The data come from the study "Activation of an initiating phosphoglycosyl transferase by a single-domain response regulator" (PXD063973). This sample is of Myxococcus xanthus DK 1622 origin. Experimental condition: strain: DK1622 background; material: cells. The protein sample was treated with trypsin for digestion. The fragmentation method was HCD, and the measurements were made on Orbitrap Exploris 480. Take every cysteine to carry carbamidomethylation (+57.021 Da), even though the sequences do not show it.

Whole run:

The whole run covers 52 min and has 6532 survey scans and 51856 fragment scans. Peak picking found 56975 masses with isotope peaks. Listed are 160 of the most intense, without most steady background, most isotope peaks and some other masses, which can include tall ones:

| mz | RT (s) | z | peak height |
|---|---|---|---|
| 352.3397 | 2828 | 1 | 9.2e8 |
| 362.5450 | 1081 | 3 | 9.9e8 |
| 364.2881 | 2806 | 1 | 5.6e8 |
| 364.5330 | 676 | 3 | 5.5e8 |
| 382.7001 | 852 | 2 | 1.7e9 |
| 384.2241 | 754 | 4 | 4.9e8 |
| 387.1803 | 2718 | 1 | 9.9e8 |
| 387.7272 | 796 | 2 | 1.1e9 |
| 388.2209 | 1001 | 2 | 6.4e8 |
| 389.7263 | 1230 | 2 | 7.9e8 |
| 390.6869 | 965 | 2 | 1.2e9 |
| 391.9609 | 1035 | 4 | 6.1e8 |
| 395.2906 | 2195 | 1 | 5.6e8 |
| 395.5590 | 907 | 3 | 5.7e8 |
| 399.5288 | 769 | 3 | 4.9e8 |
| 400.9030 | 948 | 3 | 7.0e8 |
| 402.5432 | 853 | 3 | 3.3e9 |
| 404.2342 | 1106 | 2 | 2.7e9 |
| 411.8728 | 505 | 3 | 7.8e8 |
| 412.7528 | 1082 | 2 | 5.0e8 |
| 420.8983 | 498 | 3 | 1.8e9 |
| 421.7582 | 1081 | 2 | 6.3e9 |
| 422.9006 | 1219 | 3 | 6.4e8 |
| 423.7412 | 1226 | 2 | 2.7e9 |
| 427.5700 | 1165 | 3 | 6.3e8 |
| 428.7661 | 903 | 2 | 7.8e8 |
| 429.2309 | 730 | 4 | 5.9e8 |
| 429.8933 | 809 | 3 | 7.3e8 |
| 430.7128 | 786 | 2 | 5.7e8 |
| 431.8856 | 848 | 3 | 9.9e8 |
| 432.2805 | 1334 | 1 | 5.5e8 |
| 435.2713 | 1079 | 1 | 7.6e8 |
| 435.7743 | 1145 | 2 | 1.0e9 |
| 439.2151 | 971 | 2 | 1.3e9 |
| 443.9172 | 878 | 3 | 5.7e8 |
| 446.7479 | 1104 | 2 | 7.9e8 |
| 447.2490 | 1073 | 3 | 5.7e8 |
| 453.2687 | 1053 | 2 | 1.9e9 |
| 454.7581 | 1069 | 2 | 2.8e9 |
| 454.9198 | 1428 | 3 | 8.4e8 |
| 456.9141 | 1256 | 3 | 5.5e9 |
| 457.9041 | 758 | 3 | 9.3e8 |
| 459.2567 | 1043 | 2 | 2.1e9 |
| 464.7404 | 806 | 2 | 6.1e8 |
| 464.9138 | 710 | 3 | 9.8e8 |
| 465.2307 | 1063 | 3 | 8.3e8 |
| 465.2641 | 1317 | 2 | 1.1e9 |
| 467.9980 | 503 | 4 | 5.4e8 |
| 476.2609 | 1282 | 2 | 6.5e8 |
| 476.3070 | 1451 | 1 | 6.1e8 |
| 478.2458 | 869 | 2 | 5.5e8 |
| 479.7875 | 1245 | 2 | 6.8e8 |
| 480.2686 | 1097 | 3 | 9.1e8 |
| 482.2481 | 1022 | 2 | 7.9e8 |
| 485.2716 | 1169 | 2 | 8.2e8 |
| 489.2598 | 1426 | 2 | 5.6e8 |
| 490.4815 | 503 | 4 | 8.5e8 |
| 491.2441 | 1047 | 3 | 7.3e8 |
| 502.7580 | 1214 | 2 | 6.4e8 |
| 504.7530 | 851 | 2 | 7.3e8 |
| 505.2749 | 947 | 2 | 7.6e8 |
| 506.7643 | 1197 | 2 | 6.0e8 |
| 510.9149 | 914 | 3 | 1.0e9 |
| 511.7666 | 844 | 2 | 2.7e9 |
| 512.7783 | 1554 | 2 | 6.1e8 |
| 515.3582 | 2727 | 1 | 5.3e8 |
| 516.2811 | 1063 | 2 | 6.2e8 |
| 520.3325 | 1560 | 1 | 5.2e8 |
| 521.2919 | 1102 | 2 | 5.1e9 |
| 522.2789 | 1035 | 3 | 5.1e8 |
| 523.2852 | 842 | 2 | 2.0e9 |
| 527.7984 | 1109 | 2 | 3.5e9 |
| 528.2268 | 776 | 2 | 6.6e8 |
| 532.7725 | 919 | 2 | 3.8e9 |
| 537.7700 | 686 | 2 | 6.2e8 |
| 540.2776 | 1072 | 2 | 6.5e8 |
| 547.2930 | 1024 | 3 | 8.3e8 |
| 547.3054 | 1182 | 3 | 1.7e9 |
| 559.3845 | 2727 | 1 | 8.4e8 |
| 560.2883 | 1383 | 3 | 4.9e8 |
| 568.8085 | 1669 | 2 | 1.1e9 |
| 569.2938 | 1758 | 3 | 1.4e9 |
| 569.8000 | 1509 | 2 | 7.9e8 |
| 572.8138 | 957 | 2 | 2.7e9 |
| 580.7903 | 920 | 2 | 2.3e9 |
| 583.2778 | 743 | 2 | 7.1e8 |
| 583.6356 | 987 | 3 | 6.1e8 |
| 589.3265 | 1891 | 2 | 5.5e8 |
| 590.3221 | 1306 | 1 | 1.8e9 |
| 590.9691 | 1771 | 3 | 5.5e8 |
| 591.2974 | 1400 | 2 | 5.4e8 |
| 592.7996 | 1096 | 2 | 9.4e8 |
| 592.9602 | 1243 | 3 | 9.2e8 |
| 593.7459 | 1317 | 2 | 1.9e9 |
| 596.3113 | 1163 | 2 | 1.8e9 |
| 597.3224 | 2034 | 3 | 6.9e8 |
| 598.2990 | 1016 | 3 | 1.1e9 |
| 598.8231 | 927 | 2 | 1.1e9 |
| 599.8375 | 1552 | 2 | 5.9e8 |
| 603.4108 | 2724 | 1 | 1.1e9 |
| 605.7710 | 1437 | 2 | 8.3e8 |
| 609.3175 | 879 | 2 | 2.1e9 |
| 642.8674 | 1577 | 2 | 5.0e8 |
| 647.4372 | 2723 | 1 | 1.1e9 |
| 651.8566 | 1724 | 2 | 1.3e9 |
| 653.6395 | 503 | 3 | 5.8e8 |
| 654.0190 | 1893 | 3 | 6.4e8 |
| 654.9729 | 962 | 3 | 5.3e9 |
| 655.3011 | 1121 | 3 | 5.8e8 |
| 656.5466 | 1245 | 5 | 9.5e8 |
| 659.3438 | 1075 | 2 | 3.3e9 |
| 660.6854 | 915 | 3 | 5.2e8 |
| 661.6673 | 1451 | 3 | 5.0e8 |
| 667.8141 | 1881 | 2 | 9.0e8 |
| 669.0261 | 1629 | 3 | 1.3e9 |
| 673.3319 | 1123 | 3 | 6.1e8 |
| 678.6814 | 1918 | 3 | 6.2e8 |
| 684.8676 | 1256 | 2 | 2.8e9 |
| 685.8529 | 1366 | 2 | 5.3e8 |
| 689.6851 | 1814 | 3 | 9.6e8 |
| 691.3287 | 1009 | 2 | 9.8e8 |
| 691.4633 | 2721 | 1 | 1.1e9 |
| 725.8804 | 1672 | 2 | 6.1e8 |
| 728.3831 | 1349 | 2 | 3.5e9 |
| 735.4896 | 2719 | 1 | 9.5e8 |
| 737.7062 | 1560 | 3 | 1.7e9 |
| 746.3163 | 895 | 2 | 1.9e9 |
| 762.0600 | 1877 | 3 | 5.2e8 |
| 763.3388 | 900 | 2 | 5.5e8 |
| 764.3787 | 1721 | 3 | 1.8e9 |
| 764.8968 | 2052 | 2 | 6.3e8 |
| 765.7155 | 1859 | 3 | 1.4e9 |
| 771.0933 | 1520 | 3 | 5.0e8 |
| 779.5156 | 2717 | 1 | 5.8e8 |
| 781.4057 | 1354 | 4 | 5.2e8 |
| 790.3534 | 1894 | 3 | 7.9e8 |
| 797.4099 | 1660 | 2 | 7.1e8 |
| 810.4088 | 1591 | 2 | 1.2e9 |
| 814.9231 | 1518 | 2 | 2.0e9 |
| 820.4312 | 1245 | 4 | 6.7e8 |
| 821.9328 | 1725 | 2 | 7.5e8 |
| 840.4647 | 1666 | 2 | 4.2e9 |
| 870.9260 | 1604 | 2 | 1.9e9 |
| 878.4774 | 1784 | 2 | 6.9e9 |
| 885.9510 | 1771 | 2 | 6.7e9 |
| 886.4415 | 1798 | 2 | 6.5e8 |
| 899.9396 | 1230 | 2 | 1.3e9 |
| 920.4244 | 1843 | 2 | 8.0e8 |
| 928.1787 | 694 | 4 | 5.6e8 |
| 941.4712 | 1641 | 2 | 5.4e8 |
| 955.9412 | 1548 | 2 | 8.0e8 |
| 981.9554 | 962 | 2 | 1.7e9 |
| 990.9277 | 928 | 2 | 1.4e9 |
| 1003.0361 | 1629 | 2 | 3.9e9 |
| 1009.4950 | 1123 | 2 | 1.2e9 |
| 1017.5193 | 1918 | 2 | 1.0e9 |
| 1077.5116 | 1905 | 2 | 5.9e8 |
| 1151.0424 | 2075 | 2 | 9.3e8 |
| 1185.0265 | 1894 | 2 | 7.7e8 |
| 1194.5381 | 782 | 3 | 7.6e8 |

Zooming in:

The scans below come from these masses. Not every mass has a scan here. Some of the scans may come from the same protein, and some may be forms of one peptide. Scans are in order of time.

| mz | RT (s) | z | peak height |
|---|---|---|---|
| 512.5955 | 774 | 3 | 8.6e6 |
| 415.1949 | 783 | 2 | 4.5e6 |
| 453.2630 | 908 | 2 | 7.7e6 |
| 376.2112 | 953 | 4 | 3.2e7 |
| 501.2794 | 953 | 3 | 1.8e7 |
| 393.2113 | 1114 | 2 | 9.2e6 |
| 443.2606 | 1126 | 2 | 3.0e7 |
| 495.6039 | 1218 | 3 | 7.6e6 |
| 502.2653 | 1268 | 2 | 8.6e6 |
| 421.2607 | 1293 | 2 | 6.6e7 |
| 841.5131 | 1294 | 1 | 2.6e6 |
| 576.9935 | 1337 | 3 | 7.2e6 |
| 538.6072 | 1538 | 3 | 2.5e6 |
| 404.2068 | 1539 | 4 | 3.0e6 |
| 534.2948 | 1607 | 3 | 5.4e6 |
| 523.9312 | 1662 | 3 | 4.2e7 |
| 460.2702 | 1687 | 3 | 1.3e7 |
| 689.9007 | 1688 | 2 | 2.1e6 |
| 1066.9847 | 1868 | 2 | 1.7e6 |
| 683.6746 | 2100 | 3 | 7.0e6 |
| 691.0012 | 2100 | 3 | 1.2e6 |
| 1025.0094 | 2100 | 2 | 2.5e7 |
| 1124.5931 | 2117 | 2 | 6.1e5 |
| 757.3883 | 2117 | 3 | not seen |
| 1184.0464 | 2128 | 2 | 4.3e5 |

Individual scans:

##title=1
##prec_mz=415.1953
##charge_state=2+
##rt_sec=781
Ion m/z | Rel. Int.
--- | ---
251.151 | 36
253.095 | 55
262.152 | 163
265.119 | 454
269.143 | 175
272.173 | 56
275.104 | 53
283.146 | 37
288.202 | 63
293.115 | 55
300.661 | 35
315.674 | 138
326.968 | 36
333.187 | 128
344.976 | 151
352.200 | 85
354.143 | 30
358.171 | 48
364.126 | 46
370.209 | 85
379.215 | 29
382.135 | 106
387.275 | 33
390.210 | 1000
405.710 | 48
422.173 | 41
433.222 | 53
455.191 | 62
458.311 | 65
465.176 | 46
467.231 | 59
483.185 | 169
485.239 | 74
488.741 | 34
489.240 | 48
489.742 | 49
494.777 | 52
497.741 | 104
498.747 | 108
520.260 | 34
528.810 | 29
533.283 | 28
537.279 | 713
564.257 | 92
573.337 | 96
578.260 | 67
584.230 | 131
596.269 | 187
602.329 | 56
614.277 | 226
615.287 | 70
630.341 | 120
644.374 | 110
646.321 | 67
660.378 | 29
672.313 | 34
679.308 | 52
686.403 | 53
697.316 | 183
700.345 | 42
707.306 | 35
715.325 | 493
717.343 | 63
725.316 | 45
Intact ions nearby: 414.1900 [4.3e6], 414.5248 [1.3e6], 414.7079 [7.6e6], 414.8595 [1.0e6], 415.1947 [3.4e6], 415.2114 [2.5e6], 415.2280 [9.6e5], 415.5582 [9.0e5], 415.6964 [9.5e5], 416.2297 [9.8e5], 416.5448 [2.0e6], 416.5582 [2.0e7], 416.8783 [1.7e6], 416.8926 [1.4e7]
Assignment: EYFGASR (very strong)
Protein: Peptidase, M16 (Pitrilysin) family (MXAN_1141, Q1DD72)
Fragment matches: {"y2": 262.152, "a2": 265.119, "y5++": 269.143, "b2-H2O": 275.104, "b2": 293.115, "y3": 333.187, "y4": 390.210, "b3-H2O": 422.173, "y5": 537.279, "y6": 700.345}

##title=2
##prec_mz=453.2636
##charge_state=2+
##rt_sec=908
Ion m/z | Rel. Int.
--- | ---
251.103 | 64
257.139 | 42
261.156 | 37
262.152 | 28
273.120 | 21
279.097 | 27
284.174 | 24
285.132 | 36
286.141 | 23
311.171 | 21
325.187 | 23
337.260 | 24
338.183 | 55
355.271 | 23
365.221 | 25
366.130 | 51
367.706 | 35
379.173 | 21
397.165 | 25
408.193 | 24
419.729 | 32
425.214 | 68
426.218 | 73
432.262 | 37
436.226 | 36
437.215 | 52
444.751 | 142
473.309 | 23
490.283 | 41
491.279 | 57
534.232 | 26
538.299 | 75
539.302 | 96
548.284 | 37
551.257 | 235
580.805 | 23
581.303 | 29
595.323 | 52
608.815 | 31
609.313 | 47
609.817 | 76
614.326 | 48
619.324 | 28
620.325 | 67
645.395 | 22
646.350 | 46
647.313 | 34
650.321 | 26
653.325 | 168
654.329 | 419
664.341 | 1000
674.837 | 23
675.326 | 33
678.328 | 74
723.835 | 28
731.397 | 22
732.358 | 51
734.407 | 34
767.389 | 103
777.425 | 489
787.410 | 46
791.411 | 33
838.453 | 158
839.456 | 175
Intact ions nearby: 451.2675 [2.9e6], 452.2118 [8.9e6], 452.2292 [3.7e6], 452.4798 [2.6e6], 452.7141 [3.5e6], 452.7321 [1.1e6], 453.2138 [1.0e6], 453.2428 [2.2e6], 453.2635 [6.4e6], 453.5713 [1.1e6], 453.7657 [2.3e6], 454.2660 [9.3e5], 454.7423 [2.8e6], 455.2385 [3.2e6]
Assignment: KIINFDR (very strong)
Protein: Peptidase, M16 (Pitrilysin) family (MXAN_1141, Q1DD72)
Fragment matches: {"y2-NH3": 273.120, "b3-H2O": 337.260, "b3": 355.271, "y3": 437.215, "precursor-NH3++": 444.751, "y4-NH3": 534.232, "y4": 551.257, "y5-NH3": 647.313, "y5": 664.341, "y6": 777.425}
Probably mixed in: SYDIYSR, charge 2, m/z 452.21; its peaks: b2 251.103, y2 262.152, b3 366.130, y3 425.214, y4 538.299, y5 653.325

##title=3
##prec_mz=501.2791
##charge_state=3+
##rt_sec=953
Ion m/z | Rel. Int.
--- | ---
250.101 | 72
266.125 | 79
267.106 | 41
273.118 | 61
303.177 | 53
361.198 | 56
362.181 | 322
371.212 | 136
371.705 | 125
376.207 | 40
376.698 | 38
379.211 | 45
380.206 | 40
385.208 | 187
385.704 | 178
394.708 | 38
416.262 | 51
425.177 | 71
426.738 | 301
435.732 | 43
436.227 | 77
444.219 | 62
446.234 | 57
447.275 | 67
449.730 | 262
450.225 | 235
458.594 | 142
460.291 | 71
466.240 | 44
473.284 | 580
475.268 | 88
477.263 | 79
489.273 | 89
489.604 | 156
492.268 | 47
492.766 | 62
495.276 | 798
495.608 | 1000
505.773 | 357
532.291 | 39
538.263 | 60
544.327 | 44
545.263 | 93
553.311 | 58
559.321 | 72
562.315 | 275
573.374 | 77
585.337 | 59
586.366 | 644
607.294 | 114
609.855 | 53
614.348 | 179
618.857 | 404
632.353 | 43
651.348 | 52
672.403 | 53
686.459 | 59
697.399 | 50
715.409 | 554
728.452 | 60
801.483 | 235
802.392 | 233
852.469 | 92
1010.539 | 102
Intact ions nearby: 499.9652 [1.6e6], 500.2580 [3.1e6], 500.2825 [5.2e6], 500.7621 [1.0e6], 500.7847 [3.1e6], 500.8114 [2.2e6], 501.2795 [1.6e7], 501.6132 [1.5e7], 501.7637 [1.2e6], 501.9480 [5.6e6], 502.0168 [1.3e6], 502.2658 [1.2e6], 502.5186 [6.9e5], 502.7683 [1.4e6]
Assignment: QHLIGTHEIGLQR (very strong)
Protein: Peptidase, M16 (Pitrilysin) family (MXAN_1141, Q1DD72)
Fragment matches: {"b2": 266.125, "y2": 303.177, "b3-H2O": 361.198, "b3-NH3": 362.181, "b3": 379.211, "b7-H2O++": 385.208, "b7-NH3++": 385.704, "y3": 416.262, "GTHE internal": 425.177, "y7++": 426.738, "b8-H2O++": 449.730, "b8-NH3++": 450.225, "y12+++": 458.594, "y4": 473.284, "b4-NH3": 475.268, "y8++": 477.263, "precursor-H2O+++": 495.276, "precursor-NH3+++": 495.608, "y9++": 505.773, "b5-NH3": 532.291, "y10-H2O++": 553.311, "y10++": 562.315, "y5": 586.366, "y11-H2O++": 609.855, "y11++": 618.857, "b6-H2O": 632.353, "y6-H2O": 697.399, "y6": 715.409, "y7": 852.469, "y9": 1010.539}
Probably mixed in: AKDLILTAR, charge 2, m/z 500.81; its peaks: y4 460.291, y5 573.374, y6 686.459, y7 801.483

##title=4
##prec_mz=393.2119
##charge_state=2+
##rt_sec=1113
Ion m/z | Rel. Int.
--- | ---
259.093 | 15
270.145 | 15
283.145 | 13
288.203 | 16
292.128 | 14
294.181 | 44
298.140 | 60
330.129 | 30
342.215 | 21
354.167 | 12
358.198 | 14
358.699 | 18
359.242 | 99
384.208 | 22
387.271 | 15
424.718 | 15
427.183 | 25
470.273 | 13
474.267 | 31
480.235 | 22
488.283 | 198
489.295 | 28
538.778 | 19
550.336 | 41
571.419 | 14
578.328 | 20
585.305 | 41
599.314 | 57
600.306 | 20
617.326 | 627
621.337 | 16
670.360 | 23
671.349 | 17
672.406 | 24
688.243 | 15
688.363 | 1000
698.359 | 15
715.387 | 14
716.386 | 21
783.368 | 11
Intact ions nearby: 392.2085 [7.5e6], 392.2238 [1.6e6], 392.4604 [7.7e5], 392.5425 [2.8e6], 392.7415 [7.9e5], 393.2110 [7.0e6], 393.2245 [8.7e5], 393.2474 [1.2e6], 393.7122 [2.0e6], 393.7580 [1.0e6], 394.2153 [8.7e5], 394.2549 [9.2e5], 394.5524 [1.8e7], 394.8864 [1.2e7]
Assignment: PAEELAR (very strong)
Protein: Peptidase, M16 (Pitrilysin) family (MXAN_1141, Q1DD72)
Fragment matches: {"EE internal": 259.093, "a3": 270.145, "b3": 298.140, "AEE internal": 330.129, "y3-NH3": 342.215, "y3": 359.242, "precursor-H2O++": 384.208, "b4": 427.183, "y4-H2O": 470.273, "y4": 488.283, "y5-H2O": 599.314, "y5": 617.326, "y6": 688.363}

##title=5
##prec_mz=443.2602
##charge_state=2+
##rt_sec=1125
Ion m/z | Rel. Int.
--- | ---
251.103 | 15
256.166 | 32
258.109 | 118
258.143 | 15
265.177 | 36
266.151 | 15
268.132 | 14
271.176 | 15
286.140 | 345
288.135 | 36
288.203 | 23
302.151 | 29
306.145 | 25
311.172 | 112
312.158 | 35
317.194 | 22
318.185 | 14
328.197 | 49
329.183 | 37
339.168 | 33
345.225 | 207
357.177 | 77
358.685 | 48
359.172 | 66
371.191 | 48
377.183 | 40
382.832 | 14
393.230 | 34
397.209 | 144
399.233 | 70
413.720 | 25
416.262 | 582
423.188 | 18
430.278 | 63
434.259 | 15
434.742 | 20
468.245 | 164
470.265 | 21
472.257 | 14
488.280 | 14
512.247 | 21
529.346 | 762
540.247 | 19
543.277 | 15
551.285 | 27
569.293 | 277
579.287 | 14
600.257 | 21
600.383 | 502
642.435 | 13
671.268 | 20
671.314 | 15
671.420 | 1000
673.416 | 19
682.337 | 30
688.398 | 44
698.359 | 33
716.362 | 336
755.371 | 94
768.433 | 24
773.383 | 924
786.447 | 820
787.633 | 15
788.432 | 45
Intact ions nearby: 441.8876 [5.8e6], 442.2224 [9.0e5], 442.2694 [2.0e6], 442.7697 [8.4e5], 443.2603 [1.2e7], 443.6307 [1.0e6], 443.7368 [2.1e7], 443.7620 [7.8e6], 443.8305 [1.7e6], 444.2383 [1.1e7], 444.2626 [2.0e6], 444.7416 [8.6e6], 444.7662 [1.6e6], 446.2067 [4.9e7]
Assignment: VDAALAGIR (very strong)
Protein: Peptidase, M16 (Pitrilysin) family (MXAN_1141, Q1DD72)
Fragment matches: {"AAL internal": 256.166, "DAA internal": 258.109, "a3": 258.143, "y5++": 265.177, "b3-H2O": 268.132, "y2-NH3": 271.176, "b3": 286.140, "y2": 288.203, "y3-NH3": 328.197, "a4": 329.183, "b4-H2O": 339.168, "y3": 345.225, "b4": 357.177, "DAAL internal": 371.191, "y4-NH3": 399.233, "y4": 416.262, "precursor-H2O++": 434.259, "b5": 470.265, "y5": 529.346, "y6": 600.383, "y7": 671.420, "y8-H2O": 768.433, "y8": 786.447}

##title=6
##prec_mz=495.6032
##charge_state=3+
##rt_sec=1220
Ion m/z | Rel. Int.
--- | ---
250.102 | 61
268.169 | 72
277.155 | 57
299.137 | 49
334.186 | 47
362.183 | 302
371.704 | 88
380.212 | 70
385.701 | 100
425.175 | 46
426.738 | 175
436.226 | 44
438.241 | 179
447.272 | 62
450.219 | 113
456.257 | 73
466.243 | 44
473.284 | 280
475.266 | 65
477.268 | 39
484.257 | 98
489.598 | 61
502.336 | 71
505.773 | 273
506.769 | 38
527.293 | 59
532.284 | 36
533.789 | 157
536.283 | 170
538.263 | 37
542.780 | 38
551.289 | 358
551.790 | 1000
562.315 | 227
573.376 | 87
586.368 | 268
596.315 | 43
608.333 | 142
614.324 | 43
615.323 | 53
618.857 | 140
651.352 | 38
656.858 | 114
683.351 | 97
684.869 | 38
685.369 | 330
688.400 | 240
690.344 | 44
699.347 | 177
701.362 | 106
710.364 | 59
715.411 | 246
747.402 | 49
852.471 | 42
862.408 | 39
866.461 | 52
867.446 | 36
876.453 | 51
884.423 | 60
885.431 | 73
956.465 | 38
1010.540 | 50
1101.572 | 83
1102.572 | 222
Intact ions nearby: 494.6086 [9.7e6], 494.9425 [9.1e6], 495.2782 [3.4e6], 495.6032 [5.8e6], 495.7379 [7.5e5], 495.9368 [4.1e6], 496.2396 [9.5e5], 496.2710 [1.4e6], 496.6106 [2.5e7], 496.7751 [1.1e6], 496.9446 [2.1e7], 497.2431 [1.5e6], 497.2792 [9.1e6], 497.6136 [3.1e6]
Relative to scan 3, the neutral mass is about 17.03 Da lighter. Recurring here: scan 3's y6, y7, y7++, y8++, y9, y9++, y10++ and y11++. Moved by the same mass: scan 3's b3 to 362.183.
Assignment: [Gln->pyro-Glu]-QHLIGTHEIGLQR (very strong)
Protein: Peptidase, M16 (Pitrilysin) family (MXAN_1141, Q1DD72)
Fragment matches: {"a3": 334.186, "b3": 362.183, "b7++": 385.701, "GTHE internal": 425.175, "y7++": 426.738, "a4": 447.272, "b8++": 450.219, "y4-NH3": 456.257, "y4": 473.284, "b4": 475.266, "y8++": 477.268, "precursor-H2O+++": 489.598, "y9++": 505.773, "b9++": 506.769, "b5": 532.284, "y10++": 562.315, "y5": 586.368, "b6-H2O": 615.323, "y11++": 618.857, "y6": 715.411, "y7": 852.471, "y9": 1010.540}

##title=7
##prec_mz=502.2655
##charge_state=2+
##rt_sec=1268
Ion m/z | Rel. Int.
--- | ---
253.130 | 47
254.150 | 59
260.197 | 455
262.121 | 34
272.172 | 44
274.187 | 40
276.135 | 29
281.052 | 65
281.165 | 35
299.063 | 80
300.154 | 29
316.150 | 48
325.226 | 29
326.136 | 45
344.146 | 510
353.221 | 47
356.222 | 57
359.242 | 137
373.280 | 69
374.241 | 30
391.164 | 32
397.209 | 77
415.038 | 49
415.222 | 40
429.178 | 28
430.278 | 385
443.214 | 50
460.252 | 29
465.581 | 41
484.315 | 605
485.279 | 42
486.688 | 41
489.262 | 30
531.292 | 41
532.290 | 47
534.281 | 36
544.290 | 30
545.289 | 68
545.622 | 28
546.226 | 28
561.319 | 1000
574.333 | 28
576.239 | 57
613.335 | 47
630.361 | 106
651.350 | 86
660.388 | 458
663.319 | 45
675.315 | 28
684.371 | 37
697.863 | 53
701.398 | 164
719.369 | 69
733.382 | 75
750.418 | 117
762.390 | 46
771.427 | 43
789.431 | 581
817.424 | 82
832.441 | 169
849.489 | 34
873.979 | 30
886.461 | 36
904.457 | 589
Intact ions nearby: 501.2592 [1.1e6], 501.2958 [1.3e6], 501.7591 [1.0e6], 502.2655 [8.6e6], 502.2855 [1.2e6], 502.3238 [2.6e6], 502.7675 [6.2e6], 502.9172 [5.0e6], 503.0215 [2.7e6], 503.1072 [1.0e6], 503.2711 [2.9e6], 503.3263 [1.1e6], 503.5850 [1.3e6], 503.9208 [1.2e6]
Assignment: VDEVMALAR (very strong)
Protein: Peptidase, M16 (Pitrilysin) family (MXAN_1141, Q1DD72)
Fragment matches: {"y5++": 281.165, "a3": 316.150, "b3-H2O": 326.136, "b3": 344.146, "y3": 359.242, "a4": 415.222, "y4": 430.278, "b4": 443.214, "y5-NH3": 544.290, "y5": 561.319, "y6": 660.388, "y7-H2O": 771.427, "y7": 789.431, "y8": 904.457}

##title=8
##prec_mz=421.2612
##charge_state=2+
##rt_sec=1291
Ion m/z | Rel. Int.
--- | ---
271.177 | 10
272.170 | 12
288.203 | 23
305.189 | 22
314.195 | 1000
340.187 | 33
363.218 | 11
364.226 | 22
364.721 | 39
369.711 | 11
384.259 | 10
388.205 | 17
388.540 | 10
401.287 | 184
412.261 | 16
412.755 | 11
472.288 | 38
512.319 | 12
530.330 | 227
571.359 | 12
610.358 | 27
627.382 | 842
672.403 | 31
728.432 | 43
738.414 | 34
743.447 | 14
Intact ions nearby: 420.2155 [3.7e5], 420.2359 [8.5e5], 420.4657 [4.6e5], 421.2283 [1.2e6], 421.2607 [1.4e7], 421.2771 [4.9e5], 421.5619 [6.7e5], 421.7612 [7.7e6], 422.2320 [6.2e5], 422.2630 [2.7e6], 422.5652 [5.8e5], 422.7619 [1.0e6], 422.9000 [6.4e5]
Assignment: LTPELLR (very strong)
Protein: Peptidase, M16 (Pitrilysin) family (MXAN_1141, Q1DD72)
Fragment matches: {"y2-NH3": 271.177, "y2": 288.203, "y5-H2O++": 305.189, "y5++": 314.195, "PEL internal": 340.187, "y6++": 364.721, "y3-NH3": 384.259, "y3": 401.287, "y4-H2O": 512.319, "y4": 530.330, "y5-NH3": 610.358, "y5": 627.382, "y6": 728.432}

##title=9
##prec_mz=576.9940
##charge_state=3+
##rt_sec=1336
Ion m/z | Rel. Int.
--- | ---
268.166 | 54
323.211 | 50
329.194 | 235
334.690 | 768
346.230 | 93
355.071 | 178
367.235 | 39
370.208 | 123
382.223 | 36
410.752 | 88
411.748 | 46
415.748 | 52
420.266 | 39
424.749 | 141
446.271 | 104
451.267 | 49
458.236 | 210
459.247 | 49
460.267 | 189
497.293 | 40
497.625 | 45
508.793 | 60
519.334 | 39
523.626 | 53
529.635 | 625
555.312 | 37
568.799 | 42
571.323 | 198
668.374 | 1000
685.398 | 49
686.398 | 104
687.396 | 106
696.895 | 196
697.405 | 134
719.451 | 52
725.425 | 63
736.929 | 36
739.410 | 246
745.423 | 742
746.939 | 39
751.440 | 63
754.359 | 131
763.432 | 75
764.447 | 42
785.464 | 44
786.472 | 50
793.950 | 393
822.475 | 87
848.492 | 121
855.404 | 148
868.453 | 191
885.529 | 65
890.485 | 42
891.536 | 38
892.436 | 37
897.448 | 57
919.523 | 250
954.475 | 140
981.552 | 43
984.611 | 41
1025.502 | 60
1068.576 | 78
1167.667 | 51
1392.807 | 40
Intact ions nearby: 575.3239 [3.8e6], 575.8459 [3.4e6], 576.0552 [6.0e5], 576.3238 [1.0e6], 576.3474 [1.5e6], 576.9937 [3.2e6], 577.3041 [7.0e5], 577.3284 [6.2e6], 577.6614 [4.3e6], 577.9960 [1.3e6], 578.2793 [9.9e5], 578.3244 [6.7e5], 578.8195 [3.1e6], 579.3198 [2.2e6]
Assignment: AAPPPKVSLEAPLEGPR (very strong)
Protein: Peptidase, M16 (Pitrilysin) family (MXAN_1141, Q1DD72)
Fragment matches: {"y3": 329.194, "y6++": 334.690, "y7++": 370.208, "y4": 458.236, "y15+++": 529.635, "y5": 571.323, "y6": 668.374, "y13++": 696.895, "y7": 739.410, "y14++": 745.423, "y15++": 793.950, "y8": 868.453, "y10": 1068.576}

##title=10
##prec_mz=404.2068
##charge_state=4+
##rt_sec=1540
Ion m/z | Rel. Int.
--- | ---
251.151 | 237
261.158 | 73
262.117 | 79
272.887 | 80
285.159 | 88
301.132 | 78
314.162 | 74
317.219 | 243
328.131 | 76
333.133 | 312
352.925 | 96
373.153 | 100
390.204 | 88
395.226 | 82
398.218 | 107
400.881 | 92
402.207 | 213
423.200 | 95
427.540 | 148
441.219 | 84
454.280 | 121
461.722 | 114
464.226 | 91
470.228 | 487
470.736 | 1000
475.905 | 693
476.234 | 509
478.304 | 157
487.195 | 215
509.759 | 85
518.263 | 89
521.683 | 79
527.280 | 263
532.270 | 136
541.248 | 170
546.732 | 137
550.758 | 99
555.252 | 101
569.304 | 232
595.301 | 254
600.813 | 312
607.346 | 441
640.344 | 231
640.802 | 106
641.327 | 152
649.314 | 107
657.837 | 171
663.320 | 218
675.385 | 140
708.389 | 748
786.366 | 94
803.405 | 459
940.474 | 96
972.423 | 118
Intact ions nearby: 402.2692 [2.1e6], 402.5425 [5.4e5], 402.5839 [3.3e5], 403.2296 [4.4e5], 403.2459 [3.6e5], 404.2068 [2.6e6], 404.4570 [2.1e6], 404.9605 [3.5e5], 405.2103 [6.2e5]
Assignment: GLENFLHYADHVAK (very strong)
Protein: Peptidase, M16 (Pitrilysin) family (MXAN_1141, Q1DD72)
Fragment matches: {"y5++": 285.159, "y8+++": 314.162, "y3": 317.219, "FLH internal": 398.218, "y10+++": 400.881, "y7++": 402.207, "ADHV internal": 423.200, "y4": 454.280, "y8-H2O++": 461.722, "y8++": 470.736, "HYAD internal": 487.195, "y9-H2O++": 518.263, "y9++": 527.280, "y5": 569.304, "y10++": 600.813, "y6": 640.344, "b11-NH3++": 640.802, "b11++": 649.314, "y11++": 657.837, "y7-NH3": 786.366, "y7": 803.405, "y8": 940.474}

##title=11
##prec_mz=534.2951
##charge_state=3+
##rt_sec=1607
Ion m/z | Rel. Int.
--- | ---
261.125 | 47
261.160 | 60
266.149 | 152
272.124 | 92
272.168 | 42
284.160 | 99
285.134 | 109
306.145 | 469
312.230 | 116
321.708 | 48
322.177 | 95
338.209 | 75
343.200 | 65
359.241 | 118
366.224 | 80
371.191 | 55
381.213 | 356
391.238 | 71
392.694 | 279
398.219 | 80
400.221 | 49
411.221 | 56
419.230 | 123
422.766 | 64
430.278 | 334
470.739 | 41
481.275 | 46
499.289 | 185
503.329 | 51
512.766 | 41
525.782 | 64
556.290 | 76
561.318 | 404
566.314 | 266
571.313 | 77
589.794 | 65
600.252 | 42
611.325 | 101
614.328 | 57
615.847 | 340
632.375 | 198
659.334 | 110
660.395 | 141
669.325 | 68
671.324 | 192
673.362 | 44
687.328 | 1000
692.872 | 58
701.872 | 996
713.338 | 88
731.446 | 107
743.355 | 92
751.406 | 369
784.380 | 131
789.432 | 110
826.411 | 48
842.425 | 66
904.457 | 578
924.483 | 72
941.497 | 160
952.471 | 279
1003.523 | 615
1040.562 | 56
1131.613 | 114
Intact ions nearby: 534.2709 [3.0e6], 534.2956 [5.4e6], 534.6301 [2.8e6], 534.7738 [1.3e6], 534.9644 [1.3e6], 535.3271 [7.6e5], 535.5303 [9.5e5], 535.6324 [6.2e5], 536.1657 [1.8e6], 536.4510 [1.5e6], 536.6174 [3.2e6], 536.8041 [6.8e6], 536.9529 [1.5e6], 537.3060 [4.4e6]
Compared with scan 7, the neutral mass is about 597.35 Da heavier. The peaks in common include scan 7's y3, y4, y5, y7 and y8. Moved by the same mass: scan 7's b3 to 941.497 (b9 here), b4 to 1040.562 (b10 here).
Assignment: VVGDVKVDEVMALAR (very strong)
Protein: Peptidase, M16 (Pitrilysin) family (MXAN_1141, Q1DD72)
Fragment matches: {"VGD internal": 272.124, "a4": 343.200, "y3": 359.241, "b4": 371.191, "b8-NH3++": 398.219, "GDVK internal": 400.221, "y4": 430.278, "y5": 561.318, "y10++": 566.314, "y11++": 615.847, "y12++": 673.362, "y13-H2O++": 692.872, "y13++": 701.872, "y14++": 751.406, "y7": 789.432, "y8": 904.457, "b9": 941.497, "y9": 1003.523, "b10": 1040.562, "y10": 1131.613}

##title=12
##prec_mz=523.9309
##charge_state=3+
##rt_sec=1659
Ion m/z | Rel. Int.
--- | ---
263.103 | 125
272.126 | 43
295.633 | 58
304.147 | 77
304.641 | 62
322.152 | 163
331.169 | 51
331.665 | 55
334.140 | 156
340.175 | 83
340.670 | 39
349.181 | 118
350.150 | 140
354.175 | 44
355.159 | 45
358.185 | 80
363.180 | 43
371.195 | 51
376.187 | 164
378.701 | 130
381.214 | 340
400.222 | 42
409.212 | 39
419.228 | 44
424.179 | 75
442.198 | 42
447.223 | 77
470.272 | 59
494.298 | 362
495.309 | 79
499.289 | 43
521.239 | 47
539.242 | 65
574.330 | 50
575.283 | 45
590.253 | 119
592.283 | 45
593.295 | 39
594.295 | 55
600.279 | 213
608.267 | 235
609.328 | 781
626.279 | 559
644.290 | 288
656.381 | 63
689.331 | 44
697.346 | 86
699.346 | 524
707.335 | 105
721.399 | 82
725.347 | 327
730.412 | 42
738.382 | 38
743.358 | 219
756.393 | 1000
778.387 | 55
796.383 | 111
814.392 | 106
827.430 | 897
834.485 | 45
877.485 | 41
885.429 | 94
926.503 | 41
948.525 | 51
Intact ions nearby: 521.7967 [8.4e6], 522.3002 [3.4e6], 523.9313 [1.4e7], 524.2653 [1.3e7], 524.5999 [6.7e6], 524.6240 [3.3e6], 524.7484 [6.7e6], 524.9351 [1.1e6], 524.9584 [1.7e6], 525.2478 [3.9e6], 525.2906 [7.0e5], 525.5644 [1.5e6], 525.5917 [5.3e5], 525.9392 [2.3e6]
Assignment: EDKPSSVAFDLFSK (strong)
Protein: Peptidase, M16 (Pitrilysin) family (MXAN_1141, Q1DD72)
Fragment matches: {"FD internal": 263.103, "PSS internal": 272.126, "AFD internal": 334.140, "b3-H2O": 355.159, "b7-H2O++": 363.180, "PSSV internal": 371.195, "FDL internal": 376.187, "y6++": 378.701, "y3": 381.214, "KPSS internal": 400.222, "AFDL internal": 447.223, "y4": 494.298, "b5-H2O": 539.242, "y5": 609.328, "b6-H2O": 626.279, "b6": 644.290, "b7-H2O": 725.347, "y6-H2O": 738.382, "b7": 743.358, "y6": 756.393, "b8-H2O": 796.383, "b8": 814.392, "y7": 827.430, "y8": 926.503}

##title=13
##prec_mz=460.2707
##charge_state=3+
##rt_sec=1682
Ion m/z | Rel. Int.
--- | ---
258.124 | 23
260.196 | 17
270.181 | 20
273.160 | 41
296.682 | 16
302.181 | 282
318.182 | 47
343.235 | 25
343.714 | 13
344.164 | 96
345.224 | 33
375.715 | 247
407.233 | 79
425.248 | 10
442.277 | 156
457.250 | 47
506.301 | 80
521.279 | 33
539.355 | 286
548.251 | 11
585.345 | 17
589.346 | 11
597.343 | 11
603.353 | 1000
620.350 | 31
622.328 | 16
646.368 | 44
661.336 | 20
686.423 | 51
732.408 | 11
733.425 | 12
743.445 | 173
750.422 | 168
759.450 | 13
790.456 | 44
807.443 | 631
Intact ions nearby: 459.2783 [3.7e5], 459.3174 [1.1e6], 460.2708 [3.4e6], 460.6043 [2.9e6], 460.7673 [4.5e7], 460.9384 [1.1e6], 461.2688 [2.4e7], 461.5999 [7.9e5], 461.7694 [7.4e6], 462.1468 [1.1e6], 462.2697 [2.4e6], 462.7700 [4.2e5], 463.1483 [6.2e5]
Assignment: AQAHLVLGFPGIR (strong)
Protein: Peptidase, M16 (Pitrilysin) family (MXAN_1141, Q1DD72)
Fragment matches: {"y3": 345.224, "y4-NH3": 425.248, "y4": 442.277, "b5": 521.279, "y5": 589.346, "b6": 620.350, "y6": 646.368, "y7": 759.450, "b8": 790.456}

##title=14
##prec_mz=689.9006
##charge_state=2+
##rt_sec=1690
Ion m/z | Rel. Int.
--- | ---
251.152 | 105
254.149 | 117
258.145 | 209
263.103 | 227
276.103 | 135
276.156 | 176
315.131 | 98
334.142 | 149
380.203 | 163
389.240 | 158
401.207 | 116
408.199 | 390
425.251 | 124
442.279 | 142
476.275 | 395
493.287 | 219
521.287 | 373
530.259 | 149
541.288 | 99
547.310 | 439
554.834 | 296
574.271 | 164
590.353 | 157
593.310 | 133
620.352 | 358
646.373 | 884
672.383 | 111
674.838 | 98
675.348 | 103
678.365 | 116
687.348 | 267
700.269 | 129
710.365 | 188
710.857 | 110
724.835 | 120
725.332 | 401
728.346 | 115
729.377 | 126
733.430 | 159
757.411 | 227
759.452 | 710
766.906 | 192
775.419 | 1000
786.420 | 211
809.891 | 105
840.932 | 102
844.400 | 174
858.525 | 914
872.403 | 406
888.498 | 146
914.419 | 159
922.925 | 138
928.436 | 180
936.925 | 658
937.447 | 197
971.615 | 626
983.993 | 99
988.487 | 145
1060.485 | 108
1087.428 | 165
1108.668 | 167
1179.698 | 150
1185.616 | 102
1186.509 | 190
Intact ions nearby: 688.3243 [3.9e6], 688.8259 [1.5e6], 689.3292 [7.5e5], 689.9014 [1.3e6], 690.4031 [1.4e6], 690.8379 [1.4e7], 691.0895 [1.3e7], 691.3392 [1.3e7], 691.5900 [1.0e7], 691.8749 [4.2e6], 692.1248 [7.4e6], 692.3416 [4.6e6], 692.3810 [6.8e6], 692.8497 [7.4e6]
Same neutral mass as scan 13, in a different charge state and at about the same time. The peaks in common include scan 13's b5, b6, y4, y6 and y7.
Assignment: AQAHLVLGFPGIR (very strong)
Protein: Peptidase, M16 (Pitrilysin) family (MXAN_1141, Q1DD72)
Fragment matches: {"a4": 380.203, "b4": 408.199, "y4-NH3": 425.251, "y4": 442.279, "a5": 493.287, "b5": 521.287, "y10++": 554.834, "y11++": 590.353, "b6": 620.352, "y6": 646.373, "b7": 733.430, "y7": 759.452, "y8": 858.525, "y9": 971.615, "y10": 1108.668, "y11": 1179.698}
Probably mixed in: MKDQAIVCNIGHFDNEIEVASLEK, charge 4, m/z 690.84; its peaks: y2 276.156, y3 389.240, y4 476.275, y5 547.310, b6 687.348, y7 775.419, b7 786.420

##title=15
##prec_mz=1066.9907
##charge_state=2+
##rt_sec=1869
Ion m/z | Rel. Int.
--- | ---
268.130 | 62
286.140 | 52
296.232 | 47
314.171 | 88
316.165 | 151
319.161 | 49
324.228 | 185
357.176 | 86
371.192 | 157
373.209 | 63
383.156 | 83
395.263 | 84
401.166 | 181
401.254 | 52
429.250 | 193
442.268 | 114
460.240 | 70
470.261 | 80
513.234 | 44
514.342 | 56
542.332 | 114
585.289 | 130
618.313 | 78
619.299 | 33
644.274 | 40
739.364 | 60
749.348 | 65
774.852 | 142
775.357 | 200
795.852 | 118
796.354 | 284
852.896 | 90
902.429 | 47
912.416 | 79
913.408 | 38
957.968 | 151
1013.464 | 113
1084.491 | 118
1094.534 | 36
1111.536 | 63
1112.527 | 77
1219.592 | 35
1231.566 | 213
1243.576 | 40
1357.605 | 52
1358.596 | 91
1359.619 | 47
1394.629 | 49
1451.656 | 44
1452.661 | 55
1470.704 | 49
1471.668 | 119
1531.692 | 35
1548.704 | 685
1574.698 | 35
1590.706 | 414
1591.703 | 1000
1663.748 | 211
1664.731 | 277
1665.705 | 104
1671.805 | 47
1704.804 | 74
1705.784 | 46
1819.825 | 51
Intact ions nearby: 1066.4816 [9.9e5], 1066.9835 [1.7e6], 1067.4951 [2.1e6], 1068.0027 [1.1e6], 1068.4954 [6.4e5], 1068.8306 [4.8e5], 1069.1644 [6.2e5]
Assignment: AIEGVDPGYFATYMGTSPEK (very strong)
Protein: Peptidase, M16 (Pitrilysin) family (MXAN_1141, Q1DD72)
Fragment matches: {"EGV-H2O internal": 268.130, "EGV internal": 286.140, "b3": 314.171, "b4": 371.192, "y3": 373.209, "EGVD internal": 401.166, "a5": 442.268, "y4": 460.240, "b5": 470.261, "b6": 585.289, "y6": 618.313, "b8": 739.364, "y7": 749.348, "y14++": 774.852, "y14++ iso1": 775.357, "b9": 902.429, "y8": 912.416, "y9": 1013.464, "y10": 1084.491, "y11": 1231.566, "y12": 1394.629, "y13": 1451.656, "y13 iso1": 1452.661, "y14-NH3": 1531.692, "y14": 1548.704, "y15": 1663.748, "y17": 1819.825}

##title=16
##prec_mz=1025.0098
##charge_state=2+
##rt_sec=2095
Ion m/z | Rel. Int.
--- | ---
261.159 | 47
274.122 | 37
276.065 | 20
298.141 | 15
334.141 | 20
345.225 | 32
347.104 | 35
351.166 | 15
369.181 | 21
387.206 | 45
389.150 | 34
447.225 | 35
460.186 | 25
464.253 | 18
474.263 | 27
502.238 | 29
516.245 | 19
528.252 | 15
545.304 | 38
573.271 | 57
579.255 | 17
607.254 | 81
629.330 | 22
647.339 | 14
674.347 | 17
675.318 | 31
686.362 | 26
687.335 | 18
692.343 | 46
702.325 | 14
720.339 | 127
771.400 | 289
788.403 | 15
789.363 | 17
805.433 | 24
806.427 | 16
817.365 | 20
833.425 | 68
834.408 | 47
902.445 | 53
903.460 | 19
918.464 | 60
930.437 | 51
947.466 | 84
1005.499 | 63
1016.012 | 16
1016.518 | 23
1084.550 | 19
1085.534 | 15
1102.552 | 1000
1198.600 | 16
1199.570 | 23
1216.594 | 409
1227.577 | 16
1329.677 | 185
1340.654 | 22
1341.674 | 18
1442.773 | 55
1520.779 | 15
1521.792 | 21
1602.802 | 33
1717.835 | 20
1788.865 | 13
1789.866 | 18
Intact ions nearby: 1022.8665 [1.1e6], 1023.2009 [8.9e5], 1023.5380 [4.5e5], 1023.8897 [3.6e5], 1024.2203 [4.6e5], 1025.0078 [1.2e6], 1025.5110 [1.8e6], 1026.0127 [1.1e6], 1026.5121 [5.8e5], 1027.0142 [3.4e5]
Assignment: LFADCLLNPSFPEAEVAR (very strong)
Protein: Peptidase, M16 (Pitrilysin) family (MXAN_1141, Q1DD72)
Fragment matches: {"b2": 261.159, "CL internal": 274.122, "DC internal": 276.065, "PEA internal": 298.141, "FAD internal": 334.141, "y3": 345.225, "ADC internal": 347.104, "CLL internal": 387.206, "DCL internal": 389.150, "b4": 447.225, "ADCL internal": 460.186, "y4": 474.263, "y5": 545.304, "b5": 607.254, "y6": 674.347, "a6": 692.343, "b6-H2O": 702.325, "b6": 720.339, "y7": 771.400, "a7": 805.433, "b7": 833.425, "y8": 918.464, "b8-NH3": 930.437, "b8": 947.466, "y9": 1005.499, "precursor-H2O++": 1016.012, "precursor-H2O++ iso1": 1016.518, "y10-H2O": 1084.550, "y10-NH3": 1085.534, "y10": 1102.552, "y11-H2O": 1198.600, "y11-NH3": 1199.570, "y11": 1216.594, "y12": 1329.677, "y13": 1442.773, "y14": 1602.802, "y15": 1717.835, "y16": 1788.865, "y16 iso1": 1789.866}

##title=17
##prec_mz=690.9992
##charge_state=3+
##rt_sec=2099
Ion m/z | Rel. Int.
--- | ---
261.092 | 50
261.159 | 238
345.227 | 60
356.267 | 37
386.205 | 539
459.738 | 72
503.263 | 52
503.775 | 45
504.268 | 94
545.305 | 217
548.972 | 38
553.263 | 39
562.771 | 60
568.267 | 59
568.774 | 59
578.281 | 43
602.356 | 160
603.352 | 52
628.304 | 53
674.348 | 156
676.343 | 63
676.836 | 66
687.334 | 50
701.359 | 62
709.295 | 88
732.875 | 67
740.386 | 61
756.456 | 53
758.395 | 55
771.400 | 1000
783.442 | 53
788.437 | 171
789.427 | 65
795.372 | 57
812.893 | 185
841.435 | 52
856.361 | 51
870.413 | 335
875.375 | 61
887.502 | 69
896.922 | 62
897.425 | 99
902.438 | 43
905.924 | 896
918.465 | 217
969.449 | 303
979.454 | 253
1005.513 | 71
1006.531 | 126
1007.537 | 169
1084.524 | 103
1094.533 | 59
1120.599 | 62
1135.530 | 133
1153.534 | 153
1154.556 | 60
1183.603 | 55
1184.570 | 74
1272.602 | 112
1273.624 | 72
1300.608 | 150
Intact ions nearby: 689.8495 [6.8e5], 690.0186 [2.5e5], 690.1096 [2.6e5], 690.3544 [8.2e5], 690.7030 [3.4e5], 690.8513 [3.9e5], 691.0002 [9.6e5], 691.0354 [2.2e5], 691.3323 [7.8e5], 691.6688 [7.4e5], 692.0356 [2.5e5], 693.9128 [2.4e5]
Assignment: unidentified

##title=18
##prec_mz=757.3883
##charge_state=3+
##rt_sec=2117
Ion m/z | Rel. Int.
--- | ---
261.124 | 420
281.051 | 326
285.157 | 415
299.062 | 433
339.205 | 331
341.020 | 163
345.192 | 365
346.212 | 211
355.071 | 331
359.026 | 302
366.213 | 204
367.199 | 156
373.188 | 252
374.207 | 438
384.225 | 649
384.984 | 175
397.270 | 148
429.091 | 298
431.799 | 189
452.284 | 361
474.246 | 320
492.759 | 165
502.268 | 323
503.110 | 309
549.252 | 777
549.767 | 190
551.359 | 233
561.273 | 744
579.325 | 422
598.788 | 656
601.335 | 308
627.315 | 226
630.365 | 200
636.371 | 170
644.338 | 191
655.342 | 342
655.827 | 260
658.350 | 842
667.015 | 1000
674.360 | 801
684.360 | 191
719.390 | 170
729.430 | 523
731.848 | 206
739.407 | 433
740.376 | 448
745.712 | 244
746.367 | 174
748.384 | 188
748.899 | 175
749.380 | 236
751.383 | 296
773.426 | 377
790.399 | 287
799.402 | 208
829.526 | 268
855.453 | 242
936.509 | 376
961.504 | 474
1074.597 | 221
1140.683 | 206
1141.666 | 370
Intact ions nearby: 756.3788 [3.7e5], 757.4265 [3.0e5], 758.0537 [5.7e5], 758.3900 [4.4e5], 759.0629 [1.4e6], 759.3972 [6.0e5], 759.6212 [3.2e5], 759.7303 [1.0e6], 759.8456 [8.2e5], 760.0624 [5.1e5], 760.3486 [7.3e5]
Assignment: VGDPQQHALEVLSTVLSGQGGR + a sodium ion in place of a proton (+21.982 Da) (site open) (weak)
Protein: Peptidase, M16 (Pitrilysin) family (MXAN_1141, Q1DD72), if the peptide is right
Fragment matches: {"y5": 474.246, "b10++": 549.252, "y6": 561.273, "b11++": 598.788, "b12++": 655.342, "y19+++": 667.015, "y7": 674.360, "y14++": 719.390, "b14-H2O++": 740.376, "b14++": 749.380, "precursor-H2O+++": 751.383, "y8": 773.426, "b15-NH3++": 790.399, "b16++": 855.453, "y10": 961.504, "y11": 1074.597}

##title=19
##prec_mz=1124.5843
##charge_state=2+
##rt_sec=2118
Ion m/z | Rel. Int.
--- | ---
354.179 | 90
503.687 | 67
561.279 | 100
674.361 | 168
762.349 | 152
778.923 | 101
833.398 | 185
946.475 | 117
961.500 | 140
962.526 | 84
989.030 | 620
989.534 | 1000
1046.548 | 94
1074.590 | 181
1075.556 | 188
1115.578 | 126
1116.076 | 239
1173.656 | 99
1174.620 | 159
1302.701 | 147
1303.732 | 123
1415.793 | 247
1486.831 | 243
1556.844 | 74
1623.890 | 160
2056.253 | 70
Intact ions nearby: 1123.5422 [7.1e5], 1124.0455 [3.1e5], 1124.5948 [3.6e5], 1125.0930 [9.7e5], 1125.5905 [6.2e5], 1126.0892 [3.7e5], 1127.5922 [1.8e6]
Assignment: VGDPQQHALEVLSTVLSGQGGR (very strong)
Protein: Peptidase, M16 (Pitrilysin) family (MXAN_1141, Q1DD72)
Fragment matches: {"PQQ internal": 354.179, "y6": 561.279, "y7": 674.361, "b7": 762.349, "b8": 833.398, "b9": 946.475, "y10": 961.500, "y19++": 989.030, "y19++ iso1": 989.534, "y20++": 1046.548, "y11": 1074.590, "precursor-H2O++": 1115.578, "precursor-NH3++": 1116.076, "y12": 1173.656, "y13": 1302.701, "y14": 1415.793, "y15": 1486.831, "y16": 1623.890}

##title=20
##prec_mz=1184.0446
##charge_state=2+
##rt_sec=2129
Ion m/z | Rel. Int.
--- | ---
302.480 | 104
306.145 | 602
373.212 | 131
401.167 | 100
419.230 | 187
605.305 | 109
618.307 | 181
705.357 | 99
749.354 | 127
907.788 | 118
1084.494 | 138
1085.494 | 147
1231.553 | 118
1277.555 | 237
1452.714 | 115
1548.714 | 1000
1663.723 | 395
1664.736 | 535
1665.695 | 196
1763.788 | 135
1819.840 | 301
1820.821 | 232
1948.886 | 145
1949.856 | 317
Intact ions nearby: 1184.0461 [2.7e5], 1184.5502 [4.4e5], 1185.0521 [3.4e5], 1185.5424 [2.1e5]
Relative to scan 15, the neutral mass is about 234.11 Da heavier. Shared peaks include scan 15's y3, y6, y7, y10, y11, y14, y15 and y17. Moved by the same mass: scan 15's b4 to 605.305 (b6 here).
Assignment: SFAIEGVDPGYFATYMGTSPEK (very strong)
Protein: Peptidase, M16 (Pitrilysin) family (MXAN_1141, Q1DD72)
Fragment matches: {"b3": 306.145, "y3": 373.212, "EGVD internal": 401.167, "b4": 419.230, "b6": 605.305, "y6": 618.307, "y7": 749.354, "y10": 1084.494, "y10 iso1": 1085.494, "y11": 1231.553, "y14": 1548.714, "y15": 1663.723, "y15 iso1": 1664.736, "y17": 1819.840, "y18": 1948.886}

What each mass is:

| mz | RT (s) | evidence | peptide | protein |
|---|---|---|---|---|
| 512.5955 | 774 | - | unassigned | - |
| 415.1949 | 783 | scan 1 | EYFGASR | Peptidase, M16 (Pitrilysin) family (Q1DD72) |
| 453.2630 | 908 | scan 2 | KIINFDR | Peptidase, M16 (Pitrilysin) family (Q1DD72) |
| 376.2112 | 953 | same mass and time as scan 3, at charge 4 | QHLIGTHEIGLQR | Peptidase, M16 (Pitrilysin) family (Q1DD72) |
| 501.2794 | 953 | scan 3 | QHLIGTHEIGLQR | Peptidase, M16 (Pitrilysin) family (Q1DD72) |
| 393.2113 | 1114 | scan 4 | PAEELAR | Peptidase, M16 (Pitrilysin) family (Q1DD72) |
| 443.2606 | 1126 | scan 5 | VDAALAGIR | Peptidase, M16 (Pitrilysin) family (Q1DD72) |
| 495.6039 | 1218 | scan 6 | [Gln->pyro-Glu]-QHLIGTHEIGLQR | Peptidase, M16 (Pitrilysin) family (Q1DD72) |
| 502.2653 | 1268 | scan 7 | VDEVMALAR | Peptidase, M16 (Pitrilysin) family (Q1DD72) |
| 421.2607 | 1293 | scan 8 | LTPELLR | Peptidase, M16 (Pitrilysin) family (Q1DD72) |
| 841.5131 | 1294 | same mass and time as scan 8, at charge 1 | LTPELLR | Peptidase, M16 (Pitrilysin) family (Q1DD72) |
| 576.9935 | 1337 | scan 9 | AAPPPKVSLEAPLEGPR | Peptidase, M16 (Pitrilysin) family (Q1DD72) |
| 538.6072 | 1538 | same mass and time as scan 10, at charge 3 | GLENFLHYADHVAK | Peptidase, M16 (Pitrilysin) family (Q1DD72) |
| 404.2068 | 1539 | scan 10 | GLENFLHYADHVAK | Peptidase, M16 (Pitrilysin) family (Q1DD72) |
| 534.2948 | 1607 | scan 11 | VVGDVKVDEVMALAR | Peptidase, M16 (Pitrilysin) family (Q1DD72) |
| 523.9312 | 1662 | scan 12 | EDKPSSVAFDLFSK | Peptidase, M16 (Pitrilysin) family (Q1DD72) |
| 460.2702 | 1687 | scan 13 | AQAHLVLGFPGIR | Peptidase, M16 (Pitrilysin) family (Q1DD72) |
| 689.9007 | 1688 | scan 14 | AQAHLVLGFPGIR | Peptidase, M16 (Pitrilysin) family (Q1DD72) |
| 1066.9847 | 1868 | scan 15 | AIEGVDPGYFATYMGTSPEK | Peptidase, M16 (Pitrilysin) family (Q1DD72) |
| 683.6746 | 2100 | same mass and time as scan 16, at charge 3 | LFADCLLNPSFPEAEVAR | Peptidase, M16 (Pitrilysin) family (Q1DD72) |
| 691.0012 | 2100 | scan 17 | unassigned | - |
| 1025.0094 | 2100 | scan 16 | LFADCLLNPSFPEAEVAR | Peptidase, M16 (Pitrilysin) family (Q1DD72) |
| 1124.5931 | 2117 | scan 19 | VGDPQQHALEVLSTVLSGQGGR | Peptidase, M16 (Pitrilysin) family (Q1DD72) |
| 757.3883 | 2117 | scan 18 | VGDPQQHALEVLSTVLSGQGGR, carrying a sodium ion in place of a proton (+21.982 Da) at an undetermined site (only a guess) | Peptidase, M16 (Pitrilysin) family (Q1DD72), if the peptide is right |
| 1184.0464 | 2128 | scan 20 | SFAIEGVDPGYFATYMGTSPEK | Peptidase, M16 (Pitrilysin) family (Q1DD72) |

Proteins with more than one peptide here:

- Scans 1, 2, 3, 4, 5, 6, 7, 8, 9, 10, 11, 12, 13, 14, 15, 16, 19 and 20: 16 peptides of Peptidase, M16 (Pitrilysin) family (MXAN_1141, Q1DD72). These scans cover residues 628-645, 658-671, 693-699, 715-736, 739-755, 764-798, 815-845, 857-863, 866-878, 895-908 and 920-926 of its 934 residues. Scan 18 may belong here too.